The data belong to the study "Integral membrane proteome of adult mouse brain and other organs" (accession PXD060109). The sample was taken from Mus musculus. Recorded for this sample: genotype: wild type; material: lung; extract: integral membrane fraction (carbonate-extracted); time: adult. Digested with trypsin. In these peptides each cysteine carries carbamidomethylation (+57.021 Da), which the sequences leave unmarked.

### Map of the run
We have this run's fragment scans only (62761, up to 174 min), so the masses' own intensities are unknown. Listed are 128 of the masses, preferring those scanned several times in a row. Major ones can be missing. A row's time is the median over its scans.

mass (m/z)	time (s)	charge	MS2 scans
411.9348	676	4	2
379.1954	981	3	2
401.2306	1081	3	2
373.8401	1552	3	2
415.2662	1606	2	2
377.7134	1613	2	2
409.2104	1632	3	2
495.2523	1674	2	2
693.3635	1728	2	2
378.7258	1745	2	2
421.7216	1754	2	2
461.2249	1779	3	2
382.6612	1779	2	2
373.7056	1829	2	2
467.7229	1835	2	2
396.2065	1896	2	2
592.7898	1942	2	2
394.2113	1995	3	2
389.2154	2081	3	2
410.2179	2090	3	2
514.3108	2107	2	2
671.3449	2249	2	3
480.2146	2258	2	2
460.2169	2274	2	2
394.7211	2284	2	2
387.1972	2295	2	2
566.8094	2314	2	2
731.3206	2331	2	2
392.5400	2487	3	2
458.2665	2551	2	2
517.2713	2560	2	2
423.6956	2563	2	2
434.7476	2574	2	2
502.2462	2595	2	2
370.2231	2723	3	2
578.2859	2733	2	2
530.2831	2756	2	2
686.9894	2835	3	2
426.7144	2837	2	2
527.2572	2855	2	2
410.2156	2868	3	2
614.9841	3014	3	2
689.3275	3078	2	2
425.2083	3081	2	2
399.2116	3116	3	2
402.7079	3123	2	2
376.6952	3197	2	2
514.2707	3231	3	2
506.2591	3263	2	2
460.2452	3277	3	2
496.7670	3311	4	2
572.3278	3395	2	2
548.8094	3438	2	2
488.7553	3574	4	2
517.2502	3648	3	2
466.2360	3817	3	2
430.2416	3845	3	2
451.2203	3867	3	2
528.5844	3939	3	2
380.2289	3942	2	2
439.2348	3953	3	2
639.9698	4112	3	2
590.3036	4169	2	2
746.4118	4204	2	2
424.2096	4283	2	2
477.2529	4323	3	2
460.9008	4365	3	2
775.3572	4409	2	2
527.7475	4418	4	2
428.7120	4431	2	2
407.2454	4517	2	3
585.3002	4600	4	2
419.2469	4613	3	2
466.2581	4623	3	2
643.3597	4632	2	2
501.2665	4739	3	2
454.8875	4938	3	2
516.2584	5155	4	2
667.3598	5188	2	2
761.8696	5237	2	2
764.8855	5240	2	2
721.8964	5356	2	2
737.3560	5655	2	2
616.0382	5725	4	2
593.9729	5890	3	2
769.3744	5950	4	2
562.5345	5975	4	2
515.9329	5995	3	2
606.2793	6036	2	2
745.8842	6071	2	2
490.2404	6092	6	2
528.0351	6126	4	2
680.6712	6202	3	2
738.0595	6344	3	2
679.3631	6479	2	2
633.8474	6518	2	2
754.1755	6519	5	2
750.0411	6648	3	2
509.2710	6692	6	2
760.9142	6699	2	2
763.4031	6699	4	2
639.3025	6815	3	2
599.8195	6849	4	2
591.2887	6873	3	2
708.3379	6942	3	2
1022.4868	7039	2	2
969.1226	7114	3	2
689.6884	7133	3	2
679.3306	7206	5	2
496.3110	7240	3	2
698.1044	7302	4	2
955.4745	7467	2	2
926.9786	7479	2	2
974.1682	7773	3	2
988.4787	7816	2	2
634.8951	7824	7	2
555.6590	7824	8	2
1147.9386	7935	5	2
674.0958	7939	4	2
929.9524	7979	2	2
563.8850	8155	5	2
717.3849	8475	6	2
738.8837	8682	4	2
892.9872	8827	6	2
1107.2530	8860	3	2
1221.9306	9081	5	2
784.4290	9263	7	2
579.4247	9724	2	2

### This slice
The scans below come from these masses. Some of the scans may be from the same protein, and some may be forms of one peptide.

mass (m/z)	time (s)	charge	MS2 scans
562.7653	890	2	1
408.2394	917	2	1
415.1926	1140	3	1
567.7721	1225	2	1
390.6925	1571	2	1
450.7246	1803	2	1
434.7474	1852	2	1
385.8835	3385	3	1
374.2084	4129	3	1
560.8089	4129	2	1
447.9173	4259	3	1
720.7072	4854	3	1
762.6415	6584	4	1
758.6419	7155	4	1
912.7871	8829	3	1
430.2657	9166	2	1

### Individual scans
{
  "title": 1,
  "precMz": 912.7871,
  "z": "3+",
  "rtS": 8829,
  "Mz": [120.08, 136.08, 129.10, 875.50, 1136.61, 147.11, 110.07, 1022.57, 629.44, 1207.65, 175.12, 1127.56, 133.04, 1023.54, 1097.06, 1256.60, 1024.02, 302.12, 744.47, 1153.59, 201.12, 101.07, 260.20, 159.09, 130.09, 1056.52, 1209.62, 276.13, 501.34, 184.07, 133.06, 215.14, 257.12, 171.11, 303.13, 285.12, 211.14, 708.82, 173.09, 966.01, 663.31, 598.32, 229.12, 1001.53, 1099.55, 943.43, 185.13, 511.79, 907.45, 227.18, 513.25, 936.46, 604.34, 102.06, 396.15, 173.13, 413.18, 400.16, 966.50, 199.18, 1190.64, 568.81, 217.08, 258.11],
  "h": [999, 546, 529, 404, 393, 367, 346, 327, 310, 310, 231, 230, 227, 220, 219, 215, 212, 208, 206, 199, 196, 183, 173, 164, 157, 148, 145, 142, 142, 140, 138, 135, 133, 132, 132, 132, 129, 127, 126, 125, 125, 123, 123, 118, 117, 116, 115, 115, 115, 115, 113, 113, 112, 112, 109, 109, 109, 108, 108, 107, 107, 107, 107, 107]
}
Marked peaks: 147.11 y1 +K; 260.20 y2 +I; 501.34 y4 +LQ; 629.44 y5 +K; 744.47 y6 +D; 875.50 y7 +M; 1022.57 y8 +F; 511.79 y8^2; 1136.61 y9 +N; 568.81 y9^2; 1207.65 y10 +A; 604.34 y10^2; 966.01 y16^2; 1097.06 y18^2 +FD; 1153.59 y19^2 +L; 303.13 b4; 943.43 b9; 1056.52 b10 +I; 1127.56 b11 +A; 1256.60 b12 +E; 708.82 b13^2 +C; 129.10 y1-18; 130.09 y1-17; 1190.64 y10-17; 184.07 b3-18; 285.12 b4-18; 413.18 b5-18; 185.13 internal IA; 400.16 internal FDH; 513.25 internal LFDH; 101.07 imm. Q; 102.06 imm. E; 110.07 imm. H; 120.08 imm. F; 133.04 imm. C(cam)
Best match: GSGTQLFDHIAECLANFMDKLQIK
Match probability: 0.99
From: Hexokinase-2 (Hk2, O08528)

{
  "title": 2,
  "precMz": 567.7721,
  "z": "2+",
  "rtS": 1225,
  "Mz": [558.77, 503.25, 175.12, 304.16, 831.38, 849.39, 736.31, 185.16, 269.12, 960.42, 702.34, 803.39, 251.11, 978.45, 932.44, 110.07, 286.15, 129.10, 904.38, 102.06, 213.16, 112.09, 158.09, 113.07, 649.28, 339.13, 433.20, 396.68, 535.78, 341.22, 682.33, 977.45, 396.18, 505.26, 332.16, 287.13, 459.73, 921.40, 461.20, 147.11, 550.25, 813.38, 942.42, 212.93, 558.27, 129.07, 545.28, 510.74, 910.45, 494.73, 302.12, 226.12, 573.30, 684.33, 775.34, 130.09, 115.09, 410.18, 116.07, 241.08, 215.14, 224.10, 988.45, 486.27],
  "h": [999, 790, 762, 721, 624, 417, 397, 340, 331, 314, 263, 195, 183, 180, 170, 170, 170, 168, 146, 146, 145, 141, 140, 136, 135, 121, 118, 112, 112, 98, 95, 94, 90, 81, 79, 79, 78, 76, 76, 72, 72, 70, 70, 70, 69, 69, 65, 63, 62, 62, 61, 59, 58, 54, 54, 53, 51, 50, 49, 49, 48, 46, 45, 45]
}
Marked peaks: 175.12 y1 +R; 304.16 y2 +E; 433.20 y3 +E; 649.28 y5 +SE; 736.31 y6 +S; 849.39 y7 +I; 503.25 y8^2 +R; 286.15 b2 +ER; 486.27 b4 +IS; 573.30 b5 +S; 702.34 b6 +E; 831.38 b7 +E; 960.42 b8 +E; 158.09 y1-17; 287.13 y2-17; 494.73 y8-17^2; 269.12 b2-17; 684.33 b6-18; 813.38 b7-18; 942.42 b8-18; 102.06 a1; 803.39 a7; 932.44 a8; 558.77 parent-18^2; 112.09 imm. R-17
Best match: ERISSEEER
Match probability: 0.99
From: MICOS complex subunit Mic19 (Chchd3, Q9CRB9)

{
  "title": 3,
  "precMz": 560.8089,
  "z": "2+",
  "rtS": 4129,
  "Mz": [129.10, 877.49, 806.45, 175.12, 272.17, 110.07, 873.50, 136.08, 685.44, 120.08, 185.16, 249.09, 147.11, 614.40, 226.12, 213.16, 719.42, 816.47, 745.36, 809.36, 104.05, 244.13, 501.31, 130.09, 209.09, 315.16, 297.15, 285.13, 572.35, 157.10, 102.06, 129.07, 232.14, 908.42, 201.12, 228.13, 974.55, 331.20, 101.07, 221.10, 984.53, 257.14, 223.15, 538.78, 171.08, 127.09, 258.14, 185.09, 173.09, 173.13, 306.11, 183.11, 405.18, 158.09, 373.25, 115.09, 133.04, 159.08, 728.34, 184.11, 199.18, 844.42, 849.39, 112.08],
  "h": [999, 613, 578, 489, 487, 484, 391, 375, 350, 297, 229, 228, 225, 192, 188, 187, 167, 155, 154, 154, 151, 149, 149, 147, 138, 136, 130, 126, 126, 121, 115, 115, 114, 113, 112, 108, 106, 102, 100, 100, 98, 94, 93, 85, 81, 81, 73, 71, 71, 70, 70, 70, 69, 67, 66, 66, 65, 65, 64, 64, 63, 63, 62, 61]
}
Marked peaks: 175.12 y1 +R; 572.35 y5; 719.42 y6 +F; 806.45 y7 +S; 877.49 y8 +A; 244.13 b2 +DK; 315.16 b3 +A; 158.09 y1-17; 226.12 b2-18; 297.15 b3-18; 120.08 imm. F
Best match: DKASFLNAVR
Match probability: 0.99
From: Evolutionarily conserved signaling intermediate in Toll pathway, mitochondrial (Ecsit, Q9QZH6)
Likely also present: M(ox)TGMALQVVR/2 at m/z 561.29, with 249.09 b2; 306.11 b3; 373.25 y3; 501.31 y4; 685.44 y6; 816.47 y7; 873.50 y8; 974.55 y9

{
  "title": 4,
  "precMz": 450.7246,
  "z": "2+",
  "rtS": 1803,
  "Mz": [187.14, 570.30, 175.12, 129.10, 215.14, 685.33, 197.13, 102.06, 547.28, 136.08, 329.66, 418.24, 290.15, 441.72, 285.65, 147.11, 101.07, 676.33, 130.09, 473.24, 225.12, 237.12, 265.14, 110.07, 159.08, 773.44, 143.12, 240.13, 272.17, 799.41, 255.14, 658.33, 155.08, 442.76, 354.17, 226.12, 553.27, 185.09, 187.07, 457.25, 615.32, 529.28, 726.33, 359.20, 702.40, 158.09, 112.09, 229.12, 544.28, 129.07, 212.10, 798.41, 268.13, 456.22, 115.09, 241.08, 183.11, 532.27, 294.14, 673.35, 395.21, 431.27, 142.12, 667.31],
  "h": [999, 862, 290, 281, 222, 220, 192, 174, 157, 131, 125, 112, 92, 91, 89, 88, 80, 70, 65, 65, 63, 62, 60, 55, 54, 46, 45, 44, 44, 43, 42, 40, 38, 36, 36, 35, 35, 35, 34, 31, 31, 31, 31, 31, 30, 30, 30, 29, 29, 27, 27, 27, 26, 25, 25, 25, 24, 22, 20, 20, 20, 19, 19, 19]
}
Marked peaks: 175.12 y1 +R; 290.15 y2 +D; 418.24 y3 +K; 547.28 y4 +E; 676.33 y5 +E; 395.21 y6^2 +L; 225.12 b2 +(pyro)-QL; 354.17 b3 +E; 726.33 b6 +EKD; 158.09 y1-17; 529.28 y4-18; 265.14 y4-18^2; 329.66 y5-18^2; 197.13 a2; 441.72 parent-18^2; 101.07 imm. Q; 102.06 imm. E; 112.09 imm. R-17
Best match: (pyro)-QLEEKDR
Match probability: 0.99
From: MICOS complex subunit Mic19 (Chchd3, Q9CRB9) (or a close relative)

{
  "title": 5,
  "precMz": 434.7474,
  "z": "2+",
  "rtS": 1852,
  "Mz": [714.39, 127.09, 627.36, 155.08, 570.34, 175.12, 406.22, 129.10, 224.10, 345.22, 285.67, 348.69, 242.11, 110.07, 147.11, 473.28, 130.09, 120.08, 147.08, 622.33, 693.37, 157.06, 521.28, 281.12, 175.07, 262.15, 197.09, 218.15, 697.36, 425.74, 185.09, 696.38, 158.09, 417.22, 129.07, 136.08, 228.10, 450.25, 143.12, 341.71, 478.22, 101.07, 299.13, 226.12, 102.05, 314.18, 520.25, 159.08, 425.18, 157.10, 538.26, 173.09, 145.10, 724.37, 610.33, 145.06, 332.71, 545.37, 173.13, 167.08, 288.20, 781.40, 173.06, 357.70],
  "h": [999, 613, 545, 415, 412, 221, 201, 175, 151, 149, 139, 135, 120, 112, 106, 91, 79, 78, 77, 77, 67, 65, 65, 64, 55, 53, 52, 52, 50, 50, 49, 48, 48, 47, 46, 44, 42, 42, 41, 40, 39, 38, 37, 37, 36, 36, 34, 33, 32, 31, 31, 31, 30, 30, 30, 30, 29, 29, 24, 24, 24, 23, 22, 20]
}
Marked peaks: 147.11 y1 +K; 218.15 y2 +A; 545.37 y5 +TII; 341.71 y6^2 +H; 425.18 b4; 538.26 b5 +I; 129.10 y1-18; 130.09 y1-17; 332.71 y6-18^2; 520.25 b5-18; 159.08 a2; 110.07 imm. H
Best match: DAHTIIAK
Match probability: 0.90
From: Choline transporter-like protein 3 (Slc44a3, Q921V7)
Likely also present: GPSGPQGIR/2 at m/z 434.74, with 155.08 b2; 175.12 y1; 242.11 b3; 288.20 y2; 299.13 b4; 345.22 y3; 473.28 y4; 570.34 y5; 627.36 y6; 714.39 y7

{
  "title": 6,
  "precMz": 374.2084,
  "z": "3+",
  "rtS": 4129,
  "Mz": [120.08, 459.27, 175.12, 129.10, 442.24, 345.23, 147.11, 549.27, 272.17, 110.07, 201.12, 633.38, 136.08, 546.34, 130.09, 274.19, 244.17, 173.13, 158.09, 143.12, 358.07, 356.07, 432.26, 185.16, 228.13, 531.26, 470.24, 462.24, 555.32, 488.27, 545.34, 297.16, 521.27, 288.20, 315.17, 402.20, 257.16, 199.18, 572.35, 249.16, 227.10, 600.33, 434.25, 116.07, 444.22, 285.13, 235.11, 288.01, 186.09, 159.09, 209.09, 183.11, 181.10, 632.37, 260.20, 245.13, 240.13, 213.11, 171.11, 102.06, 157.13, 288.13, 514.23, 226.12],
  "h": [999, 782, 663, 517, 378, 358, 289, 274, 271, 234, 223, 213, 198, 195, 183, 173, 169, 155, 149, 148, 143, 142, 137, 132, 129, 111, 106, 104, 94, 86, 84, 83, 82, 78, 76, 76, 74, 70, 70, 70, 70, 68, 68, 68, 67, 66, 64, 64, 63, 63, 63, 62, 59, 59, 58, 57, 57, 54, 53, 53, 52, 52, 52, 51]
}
Same neutral mass as scan 3, in a different charge state and at about the same time. The peaks in common include that scan's b3, y1 and y5.
Marked peaks: 175.12 y1 +R; 274.19 y2 +V; 345.23 y3 +A; 459.27 y4 +N; 572.35 y5 +L; 315.17 b3 +DKA; 402.20 b4 +S; 549.27 b5 +F; 158.09 y1-17; 257.16 y2-17; 442.24 y4-17; 555.32 y5-17; 226.12 b2-18; 227.10 b2-17; 297.16 b3-18; 531.26 b5-18; 521.27 a5; 143.12 internal AV-28; 171.11 internal AV; 186.09 internal NA; 228.13 internal LN; 235.11 internal SF; 462.24 internal SFLN; 120.08 imm. F
Best match: DKASFLNAVR
Match probability: 0.99
From: Evolutionarily conserved signaling intermediate in Toll pathway, mitochondrial (Ecsit, Q9QZH6)

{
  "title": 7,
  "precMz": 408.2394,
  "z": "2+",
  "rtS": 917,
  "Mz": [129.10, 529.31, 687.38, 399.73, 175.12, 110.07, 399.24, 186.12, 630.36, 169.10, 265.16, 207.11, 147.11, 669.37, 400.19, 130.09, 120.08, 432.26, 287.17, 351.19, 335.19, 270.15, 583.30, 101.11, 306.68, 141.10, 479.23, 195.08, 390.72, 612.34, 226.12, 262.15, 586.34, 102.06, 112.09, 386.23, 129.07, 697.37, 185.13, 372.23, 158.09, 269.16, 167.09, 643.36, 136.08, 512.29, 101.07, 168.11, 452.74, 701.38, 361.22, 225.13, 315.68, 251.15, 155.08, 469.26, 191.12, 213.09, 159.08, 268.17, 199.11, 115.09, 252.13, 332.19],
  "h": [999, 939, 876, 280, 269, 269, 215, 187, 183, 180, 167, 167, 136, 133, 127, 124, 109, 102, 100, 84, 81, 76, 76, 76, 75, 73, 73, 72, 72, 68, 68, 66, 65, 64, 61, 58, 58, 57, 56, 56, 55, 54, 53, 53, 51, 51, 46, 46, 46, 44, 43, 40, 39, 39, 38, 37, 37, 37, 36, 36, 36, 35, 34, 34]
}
Marked peaks: 175.12 y1 +R; 262.15 y2 +S; 361.22 y3 +V; 432.26 y4 +A; 529.31 y5 +P; 265.16 y5^2; 630.36 y6 +T; 315.68 y6^2; 687.38 y7 +G; 186.12 b2 +KG; 287.17 b3 +T; 158.09 y1-17; 512.29 y5-17; 612.34 y6-18; 306.68 y6-18^2; 669.37 y7-18; 335.19 y7-18^2; 168.11 b2-18; 169.10 b2-17; 269.16 b3-18; 270.15 b3-17; 101.11 a1; 399.24 parent-18^2; 399.73 parent-17^2; 159.08 internal GT; 199.11 internal TP; 268.17 internal PAV; 112.09 imm. R-17
Best match: KGTPAVSR
Match probability: 0.99
From: FXYD domain-containing ion transport regulator 5 (Fxyd5, P97808)

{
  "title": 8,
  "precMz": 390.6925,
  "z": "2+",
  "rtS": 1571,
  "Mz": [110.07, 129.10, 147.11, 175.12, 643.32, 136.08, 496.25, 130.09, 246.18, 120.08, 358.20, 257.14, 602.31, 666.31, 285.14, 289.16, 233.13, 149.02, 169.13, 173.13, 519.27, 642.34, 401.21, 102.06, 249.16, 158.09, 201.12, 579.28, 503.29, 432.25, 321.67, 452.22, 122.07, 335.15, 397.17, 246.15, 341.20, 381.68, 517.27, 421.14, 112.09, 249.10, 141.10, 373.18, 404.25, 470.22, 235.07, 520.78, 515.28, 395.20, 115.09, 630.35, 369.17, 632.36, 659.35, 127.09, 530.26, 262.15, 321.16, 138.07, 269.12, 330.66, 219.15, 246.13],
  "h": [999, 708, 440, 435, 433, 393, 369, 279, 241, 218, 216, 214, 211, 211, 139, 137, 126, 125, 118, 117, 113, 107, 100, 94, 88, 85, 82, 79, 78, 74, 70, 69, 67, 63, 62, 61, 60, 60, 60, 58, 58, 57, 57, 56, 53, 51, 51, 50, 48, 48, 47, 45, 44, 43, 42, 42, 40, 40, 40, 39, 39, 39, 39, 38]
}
Marked peaks: none made
Best match: no peptide assigned

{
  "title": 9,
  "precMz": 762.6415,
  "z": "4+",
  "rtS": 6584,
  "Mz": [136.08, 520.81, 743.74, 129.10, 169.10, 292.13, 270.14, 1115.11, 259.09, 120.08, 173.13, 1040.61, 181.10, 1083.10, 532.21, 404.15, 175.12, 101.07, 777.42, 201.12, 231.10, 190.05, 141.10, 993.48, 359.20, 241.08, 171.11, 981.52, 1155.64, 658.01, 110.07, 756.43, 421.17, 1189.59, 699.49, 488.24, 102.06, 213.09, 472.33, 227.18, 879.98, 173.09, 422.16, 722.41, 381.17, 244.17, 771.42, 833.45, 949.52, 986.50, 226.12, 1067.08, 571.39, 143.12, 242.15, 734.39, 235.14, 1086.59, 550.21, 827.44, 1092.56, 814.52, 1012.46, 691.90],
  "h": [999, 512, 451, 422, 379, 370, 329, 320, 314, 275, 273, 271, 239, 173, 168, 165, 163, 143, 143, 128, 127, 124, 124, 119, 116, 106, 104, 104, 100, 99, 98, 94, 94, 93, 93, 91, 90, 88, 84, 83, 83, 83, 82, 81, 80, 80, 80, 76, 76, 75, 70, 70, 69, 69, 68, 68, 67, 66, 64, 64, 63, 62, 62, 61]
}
Marked peaks: 175.12 y1 +R; 472.33 y4 +ILA; 571.39 y5 +V; 699.49 y6 +K; 814.52 y7 +D; 1040.61 y9 +PE; 520.81 y9^2; 1155.64 y10 +D; 691.90 y12^2 +VK; 756.43 y13^2 +E; 981.52 y17^2; 1115.11 y20^2 +PGL; 743.74 y20^3; 777.42 y21^3 +T; 833.45 y23^3 +PA; 259.09 b2 +EE; 422.16 b3 +Y; 550.21 b4 +Q; 949.52 y17-64^2; 1083.10 y20-64^2; 241.08 b2-18; 404.15 b3-18; 532.21 b4-18; 102.06 a1; 231.10 a2; 141.10 internal PA-28; 143.12 internal GL-28; 169.10 internal PA; 171.11 internal GL; 173.09 internal AT; 213.09 internal DP; 226.12 internal QP; 227.18 internal IL; 270.14 internal PAT; 292.13 internal YQ; 421.17 internal EYQ; 101.07 imm. Q; 120.08 imm. F; 136.08 imm. Y
Best match: EEYQPATPGLGM(ox)FVEVKDPEDKVILAR
Match probability: 0.99
From: Transmembrane emp24 domain-containing protein 9 (Tmed9, Q99KF1)

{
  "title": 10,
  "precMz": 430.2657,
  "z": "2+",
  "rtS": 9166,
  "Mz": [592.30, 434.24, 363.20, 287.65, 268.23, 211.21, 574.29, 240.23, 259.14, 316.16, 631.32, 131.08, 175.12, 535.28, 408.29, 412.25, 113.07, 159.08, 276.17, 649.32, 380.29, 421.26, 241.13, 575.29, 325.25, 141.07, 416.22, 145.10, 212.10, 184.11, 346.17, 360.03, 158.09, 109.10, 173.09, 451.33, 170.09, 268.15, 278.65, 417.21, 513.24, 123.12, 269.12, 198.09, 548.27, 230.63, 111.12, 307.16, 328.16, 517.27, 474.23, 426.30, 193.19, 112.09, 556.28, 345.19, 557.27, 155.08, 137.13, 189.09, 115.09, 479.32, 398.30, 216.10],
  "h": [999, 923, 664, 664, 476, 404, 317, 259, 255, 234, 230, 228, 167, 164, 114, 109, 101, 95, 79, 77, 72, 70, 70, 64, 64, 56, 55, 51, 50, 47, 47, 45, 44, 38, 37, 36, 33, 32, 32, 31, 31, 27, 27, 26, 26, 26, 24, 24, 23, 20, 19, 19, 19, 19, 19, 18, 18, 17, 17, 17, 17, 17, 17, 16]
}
Marked peaks: 175.12 y1 +R; 276.17 y2 +T; 363.20 y3 +S; 434.24 y4 +A; 535.28 y5 +T; 268.15 y5^2; 592.30 y6 +G; 268.23 b1 +(myr)-G; 325.25 b2 +G; 426.30 b3 +T; 158.09 y1-17; 259.14 y2-17; 345.19 y3-18; 346.17 y3-17; 416.22 y4-18; 417.21 y4-17; 517.27 y5-18; 574.29 y6-18; 287.65 y6-18^2; 408.29 b3-18; 479.32 b4-18; 240.23 a1; 398.30 a3; 421.26 parent-18^2; 131.08 internal GT-28; 141.07 internal GT-18; 145.10 internal TA-28; 155.08 internal TA-18; 159.08 internal GT; 173.09 internal TA; 189.09 internal ST; 112.09 imm. R-17
Best match: (myr)-GGTASTR
Match probability: 0.90
From: MICOS complex subunit Mic19 (Chchd3, Q9CRB9)

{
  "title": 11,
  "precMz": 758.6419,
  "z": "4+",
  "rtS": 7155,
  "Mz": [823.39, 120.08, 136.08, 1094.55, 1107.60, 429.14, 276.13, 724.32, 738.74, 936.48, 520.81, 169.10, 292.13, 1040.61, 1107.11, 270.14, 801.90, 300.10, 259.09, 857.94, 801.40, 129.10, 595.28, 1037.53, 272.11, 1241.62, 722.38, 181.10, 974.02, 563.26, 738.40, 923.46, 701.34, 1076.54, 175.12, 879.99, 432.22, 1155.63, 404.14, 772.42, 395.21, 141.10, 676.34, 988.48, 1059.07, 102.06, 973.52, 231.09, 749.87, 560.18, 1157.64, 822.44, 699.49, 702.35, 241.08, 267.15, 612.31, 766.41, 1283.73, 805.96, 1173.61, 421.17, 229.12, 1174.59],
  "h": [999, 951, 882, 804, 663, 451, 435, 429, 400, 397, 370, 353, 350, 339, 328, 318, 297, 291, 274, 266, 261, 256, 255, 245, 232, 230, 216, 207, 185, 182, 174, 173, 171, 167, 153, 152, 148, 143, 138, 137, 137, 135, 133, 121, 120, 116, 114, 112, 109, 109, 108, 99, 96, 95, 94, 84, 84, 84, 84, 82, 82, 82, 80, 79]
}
Compared with scan 9, the neutral mass is about 16.00 Da lighter. Recurring here: scan 9's b2, y1, y6, y9, y9^2 and y10. Moved by the same mass, divided by the ion's charge: that scan's y17^2 to 973.52, y20^2 to 1107.11, y20^3 to 738.40.
Marked peaks: 175.12 y1 +R; 699.49 y6; 1040.61 y9 +PED; 520.81 y9^2; 1155.63 y10 +D; 1283.73 y11 +K; 805.96 y14^2 +VEV; 973.52 y17^2 +GMF; 1107.11 y20^2 +PGL; 738.40 y20^3; 1157.64 y21^2 +T; 259.09 b2 +EE; 241.08 b2-18; 404.14 b3-18; 102.06 a1; 270.14 internal PAT; 421.17 internal EYQ; 120.08 imm. F; 136.08 imm. Y; 738.74 y20^3 isotope; 974.02 y17^2 isotope; 1107.60 y20^2 isotope
Best match: EEYQPATPGLGMFVEVKDPEDKVILAR
Match probability: 0.90
From: Transmembrane emp24 domain-containing protein 9 (Tmed9, Q99KF1)
Likely also present: AGFFGTIVEYGAER/2 at m/z 758.88, with 276.13 b3; 432.22 y4; 595.28 y5; 724.32 y6; 823.39 y7; 936.48 y8; 1037.53 y9; 1094.55 y10; 1241.62 y11

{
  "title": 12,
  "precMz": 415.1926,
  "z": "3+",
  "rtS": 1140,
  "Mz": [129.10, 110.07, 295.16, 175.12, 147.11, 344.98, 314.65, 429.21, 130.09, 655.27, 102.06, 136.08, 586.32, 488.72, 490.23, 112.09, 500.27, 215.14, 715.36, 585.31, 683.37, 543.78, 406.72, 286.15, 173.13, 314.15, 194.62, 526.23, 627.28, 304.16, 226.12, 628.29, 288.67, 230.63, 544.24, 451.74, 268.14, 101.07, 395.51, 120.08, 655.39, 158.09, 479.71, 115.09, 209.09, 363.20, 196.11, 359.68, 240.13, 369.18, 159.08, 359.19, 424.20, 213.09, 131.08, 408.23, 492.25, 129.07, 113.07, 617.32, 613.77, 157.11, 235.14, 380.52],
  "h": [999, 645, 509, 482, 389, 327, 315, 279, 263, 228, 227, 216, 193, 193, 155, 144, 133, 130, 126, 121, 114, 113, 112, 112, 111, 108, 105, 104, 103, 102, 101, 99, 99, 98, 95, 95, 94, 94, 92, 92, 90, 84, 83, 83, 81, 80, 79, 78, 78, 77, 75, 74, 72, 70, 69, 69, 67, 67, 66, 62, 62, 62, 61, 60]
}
Marked peaks: 175.12 y1 +R; 304.16 y2 +E; 230.63 y3^2 +R; 295.16 y4^2 +E; 359.68 y5^2 +E; 424.20 y6^2 +E; 488.72 y7^2 +E; 268.14 b2 +(pyro)-QR; 526.23 b4 +EE; 655.27 b5 +E; 157.11 y1-18; 158.09 y1-17; 286.15 y2-18; 479.71 y7-18^2; 544.24 internal REEE; 101.07 imm. Q; 102.06 imm. E; 112.09 imm. R-17
Best match: (pyro)-QREEEERER
Match probability: 0.99
From: Golgi resident protein GCP60 (Acbd3, Q8BMP6)

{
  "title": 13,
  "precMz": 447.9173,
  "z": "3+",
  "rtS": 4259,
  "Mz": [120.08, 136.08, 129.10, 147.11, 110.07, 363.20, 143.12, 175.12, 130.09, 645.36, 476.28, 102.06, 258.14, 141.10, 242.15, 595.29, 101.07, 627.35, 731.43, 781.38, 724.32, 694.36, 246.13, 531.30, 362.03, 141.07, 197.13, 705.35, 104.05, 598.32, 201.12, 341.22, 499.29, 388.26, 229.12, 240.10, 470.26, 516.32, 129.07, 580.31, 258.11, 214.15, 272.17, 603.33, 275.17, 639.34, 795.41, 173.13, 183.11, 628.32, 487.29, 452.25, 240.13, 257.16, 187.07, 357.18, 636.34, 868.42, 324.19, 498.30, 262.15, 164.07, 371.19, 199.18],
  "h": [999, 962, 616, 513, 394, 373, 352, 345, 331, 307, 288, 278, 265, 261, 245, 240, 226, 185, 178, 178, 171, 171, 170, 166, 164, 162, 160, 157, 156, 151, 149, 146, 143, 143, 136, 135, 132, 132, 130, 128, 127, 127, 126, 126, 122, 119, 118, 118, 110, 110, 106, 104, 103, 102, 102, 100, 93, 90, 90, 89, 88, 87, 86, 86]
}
Marked peaks: 147.11 y1 +K; 275.17 y2 +Q; 388.26 y3 +I; 516.32 y4 +Q; 645.36 y5 +E; 242.15 b2 +QL; 341.22 b3 +V; 470.26 b4 +E; 598.32 b5 +Q; 129.10 y1-18; 130.09 y1-17; 257.16 y2-18; 258.14 y2-17; 498.30 y4-18; 499.29 y4-17; 627.35 y5-18; 628.32 y5-17; 324.19 b3-17; 452.25 b4-18; 580.31 b5-18; 101.07 a1; 214.15 a2; 357.18 internal VEQ; 371.19 internal EQI; 102.06 imm. E
Best match: QLVEQVEQIQK
Match probability: 0.95
From: Transmembrane emp24 domain-containing protein 9 (Tmed9, Q99KF1)
Likely also present: KLDSGGFYITSR/3 at m/z 448.57, with 175.12 y1; 262.15 y2; 363.20 y3; 476.28 y4; 639.34 y5; 705.35 b7; 868.42 b8

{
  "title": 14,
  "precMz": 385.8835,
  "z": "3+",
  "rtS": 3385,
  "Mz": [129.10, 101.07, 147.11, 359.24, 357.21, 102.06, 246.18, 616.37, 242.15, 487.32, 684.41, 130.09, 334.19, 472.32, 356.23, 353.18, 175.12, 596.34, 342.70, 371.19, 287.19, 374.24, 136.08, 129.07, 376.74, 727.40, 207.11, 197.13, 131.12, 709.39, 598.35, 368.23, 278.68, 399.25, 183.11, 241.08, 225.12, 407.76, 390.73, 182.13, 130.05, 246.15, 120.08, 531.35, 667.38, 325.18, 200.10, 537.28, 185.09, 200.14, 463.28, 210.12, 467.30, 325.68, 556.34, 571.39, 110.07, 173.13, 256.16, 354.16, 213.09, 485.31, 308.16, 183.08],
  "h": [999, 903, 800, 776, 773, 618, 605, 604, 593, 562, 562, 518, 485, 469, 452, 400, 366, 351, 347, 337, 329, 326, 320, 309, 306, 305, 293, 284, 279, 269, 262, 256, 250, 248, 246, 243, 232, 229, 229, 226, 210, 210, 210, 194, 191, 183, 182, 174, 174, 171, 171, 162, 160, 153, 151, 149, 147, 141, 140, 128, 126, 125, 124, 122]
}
Relative to scan 9, this peptide measures about 1891.91 Da lighter. Recurring here: scan 9's y1, y4 and y5.
Marked peaks: 175.12 y1 +R; 246.15 y2 +A; 359.24 y3 +L; 472.32 y4 +I; 571.39 y5 +V; 407.76 y7^2 +DK; 213.09 b2 +DP; 399.25 y7-17^2; 463.28 y8-18^2; 185.09 a2; 102.06 imm. E
Best match: DPEDKVILAR
Match probability: 0.90
From: Transmembrane emp24 domain-containing protein 9 (Tmed9, Q99KF1)
Likely also present: KKVEAQLQELQVK/4 at m/z 385.98, with 147.11 y1; 246.18 y2; 374.24 y3; 485.31 b4; 487.32 y4; 616.37 y5

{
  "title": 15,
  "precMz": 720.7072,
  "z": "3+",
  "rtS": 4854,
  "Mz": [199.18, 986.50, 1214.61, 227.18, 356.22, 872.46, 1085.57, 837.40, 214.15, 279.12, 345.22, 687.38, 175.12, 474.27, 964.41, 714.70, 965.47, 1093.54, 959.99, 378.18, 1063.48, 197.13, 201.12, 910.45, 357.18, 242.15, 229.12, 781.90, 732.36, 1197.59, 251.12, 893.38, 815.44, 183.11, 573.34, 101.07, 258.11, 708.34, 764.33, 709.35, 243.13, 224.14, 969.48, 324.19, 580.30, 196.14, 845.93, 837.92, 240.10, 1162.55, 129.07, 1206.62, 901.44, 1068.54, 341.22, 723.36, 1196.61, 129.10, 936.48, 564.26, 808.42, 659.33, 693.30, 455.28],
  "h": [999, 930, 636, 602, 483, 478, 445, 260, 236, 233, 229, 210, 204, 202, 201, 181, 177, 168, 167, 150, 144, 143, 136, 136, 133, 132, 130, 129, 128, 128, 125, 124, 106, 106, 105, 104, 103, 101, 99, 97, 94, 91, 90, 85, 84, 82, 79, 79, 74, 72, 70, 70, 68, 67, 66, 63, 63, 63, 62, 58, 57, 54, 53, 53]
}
Compared with scan 13, the neutral mass is about 818.37 Da heavier. Shared peaks include that scan's b2 and b3. Shifted by that mass: scan 13's y1 to 965.47 (y7 here), y2 to 1093.54 (y8 here), y3 to 1206.62 (y9 here).
Marked peaks: 175.12 y1 +R; 708.34 y5; 837.40 y6 +E; 965.47 y7 +K; 1093.54 y8 +Q; 1206.62 y9 +I; 732.36 y11^2 +EQ; 781.90 y12^2 +V; 845.93 y13^2 +Q; 910.45 y14^2 +E; 959.99 y15^2 +V; 242.15 b2 +QL; 341.22 b3 +V; 659.33 y10-17^2; 723.36 y11-18^2; 901.44 y14-18^2; 224.14 b2-18; 324.19 b3-17; 808.42 b7-18; 936.48 b8-18; 101.07 a1; 214.15 a2; 714.70 parent-18^3; 357.18 internal VEQ
Best match: QLVEQVEQIQKEQNYQR
Match probability: 0.99
From: Transmembrane emp24 domain-containing protein 9 (Tmed9, Q99KF1)
Likely also present: LIEVNGQNVEGLR/2 at m/z 720.90, with 227.18 b2; 345.22 y3; 356.22 b3; 455.28 b4; 474.27 y4; 573.34 y5; 687.38 y6; 815.44 y7; 872.46 y8; 986.50 y9; 1085.57 y10; 1214.61 y11

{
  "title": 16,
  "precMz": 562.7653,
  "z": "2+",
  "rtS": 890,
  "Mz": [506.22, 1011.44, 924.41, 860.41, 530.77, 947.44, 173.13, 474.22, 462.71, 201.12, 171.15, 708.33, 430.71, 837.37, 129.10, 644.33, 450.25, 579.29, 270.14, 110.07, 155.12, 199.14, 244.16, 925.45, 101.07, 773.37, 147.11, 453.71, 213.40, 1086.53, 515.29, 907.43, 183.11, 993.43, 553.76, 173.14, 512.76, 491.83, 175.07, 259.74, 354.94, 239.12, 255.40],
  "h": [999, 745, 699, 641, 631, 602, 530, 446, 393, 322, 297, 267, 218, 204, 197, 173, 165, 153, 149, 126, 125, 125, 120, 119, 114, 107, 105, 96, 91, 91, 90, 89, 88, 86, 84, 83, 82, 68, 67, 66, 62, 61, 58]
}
Marked peaks: 147.11 y1 +K; 450.25 y3 +RM(ox); 579.29 y4 +E; 708.33 y5 +E; 837.37 y6 +E; 924.41 y7 +S; 462.71 y7^2; 1011.44 y8 +S; 506.22 y8^2; 201.12 b2 +IS; 129.10 y1-18; 515.29 y4-64; 644.33 y5-64; 773.37 y6-64; 860.41 y7-64; 430.71 y7-64^2; 453.71 y7-18^2; 947.44 y8-64; 993.43 y8-18; 474.22 y8-64^2; 183.11 b2-18; 270.14 b3-18; 173.13 a2; 530.77 parent-64^2; 553.76 parent-18^2; 175.07 internal SS
Best match: ISSEEERM(ox)K
Match probability: 0.99
From: MICOS complex subunit Mic19 (Chchd3, Q9CRB9)

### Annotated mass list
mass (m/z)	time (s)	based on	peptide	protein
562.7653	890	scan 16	ISSEEERM(ox)K	Chchd3
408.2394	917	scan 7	KGTPAVSR	Fxyd5
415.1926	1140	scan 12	(pyro)-QREEEERER	Acbd3
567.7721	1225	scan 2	ERISSEEER	Chchd3
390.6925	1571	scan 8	unassigned	-
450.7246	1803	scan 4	(pyro)-QLEEKDR	Chchd3 (or a close relative)
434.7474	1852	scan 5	DAHTIIAK	Slc44a3
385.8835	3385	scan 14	DPEDKVILAR	Tmed9
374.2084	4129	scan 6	DKASFLNAVR	Ecsit
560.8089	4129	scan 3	DKASFLNAVR	Ecsit
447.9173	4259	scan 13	QLVEQVEQIQK	Tmed9
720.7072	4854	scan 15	QLVEQVEQIQKEQNYQR	Tmed9
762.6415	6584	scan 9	EEYQPATPGLGM(ox)FVEVKDPEDKVILAR	Tmed9
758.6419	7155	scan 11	EEYQPATPGLGMFVEVKDPEDKVILAR	Tmed9
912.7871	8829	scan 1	GSGTQLFDHIAECLANFMDKLQIK	Hk2
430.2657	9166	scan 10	(myr)-GGTASTR	Chchd3

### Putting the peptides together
- Scans 2, 4, 10 and 16: 4 peptides of MICOS complex subunit Mic19 (Chchd3, Q9CRB9). These scans cover residues 2-8, 109-119 and 126-132 of its 227 residues. 1 of the peptides could also come from a close relative.
- Scans 9, 11, 13, 14 and 15: 4 peptides of Transmembrane emp24 domain-containing protein 9 (Tmed9, Q99KF1). These scans cover residues 74-100 and 170-186 of its 235 residues.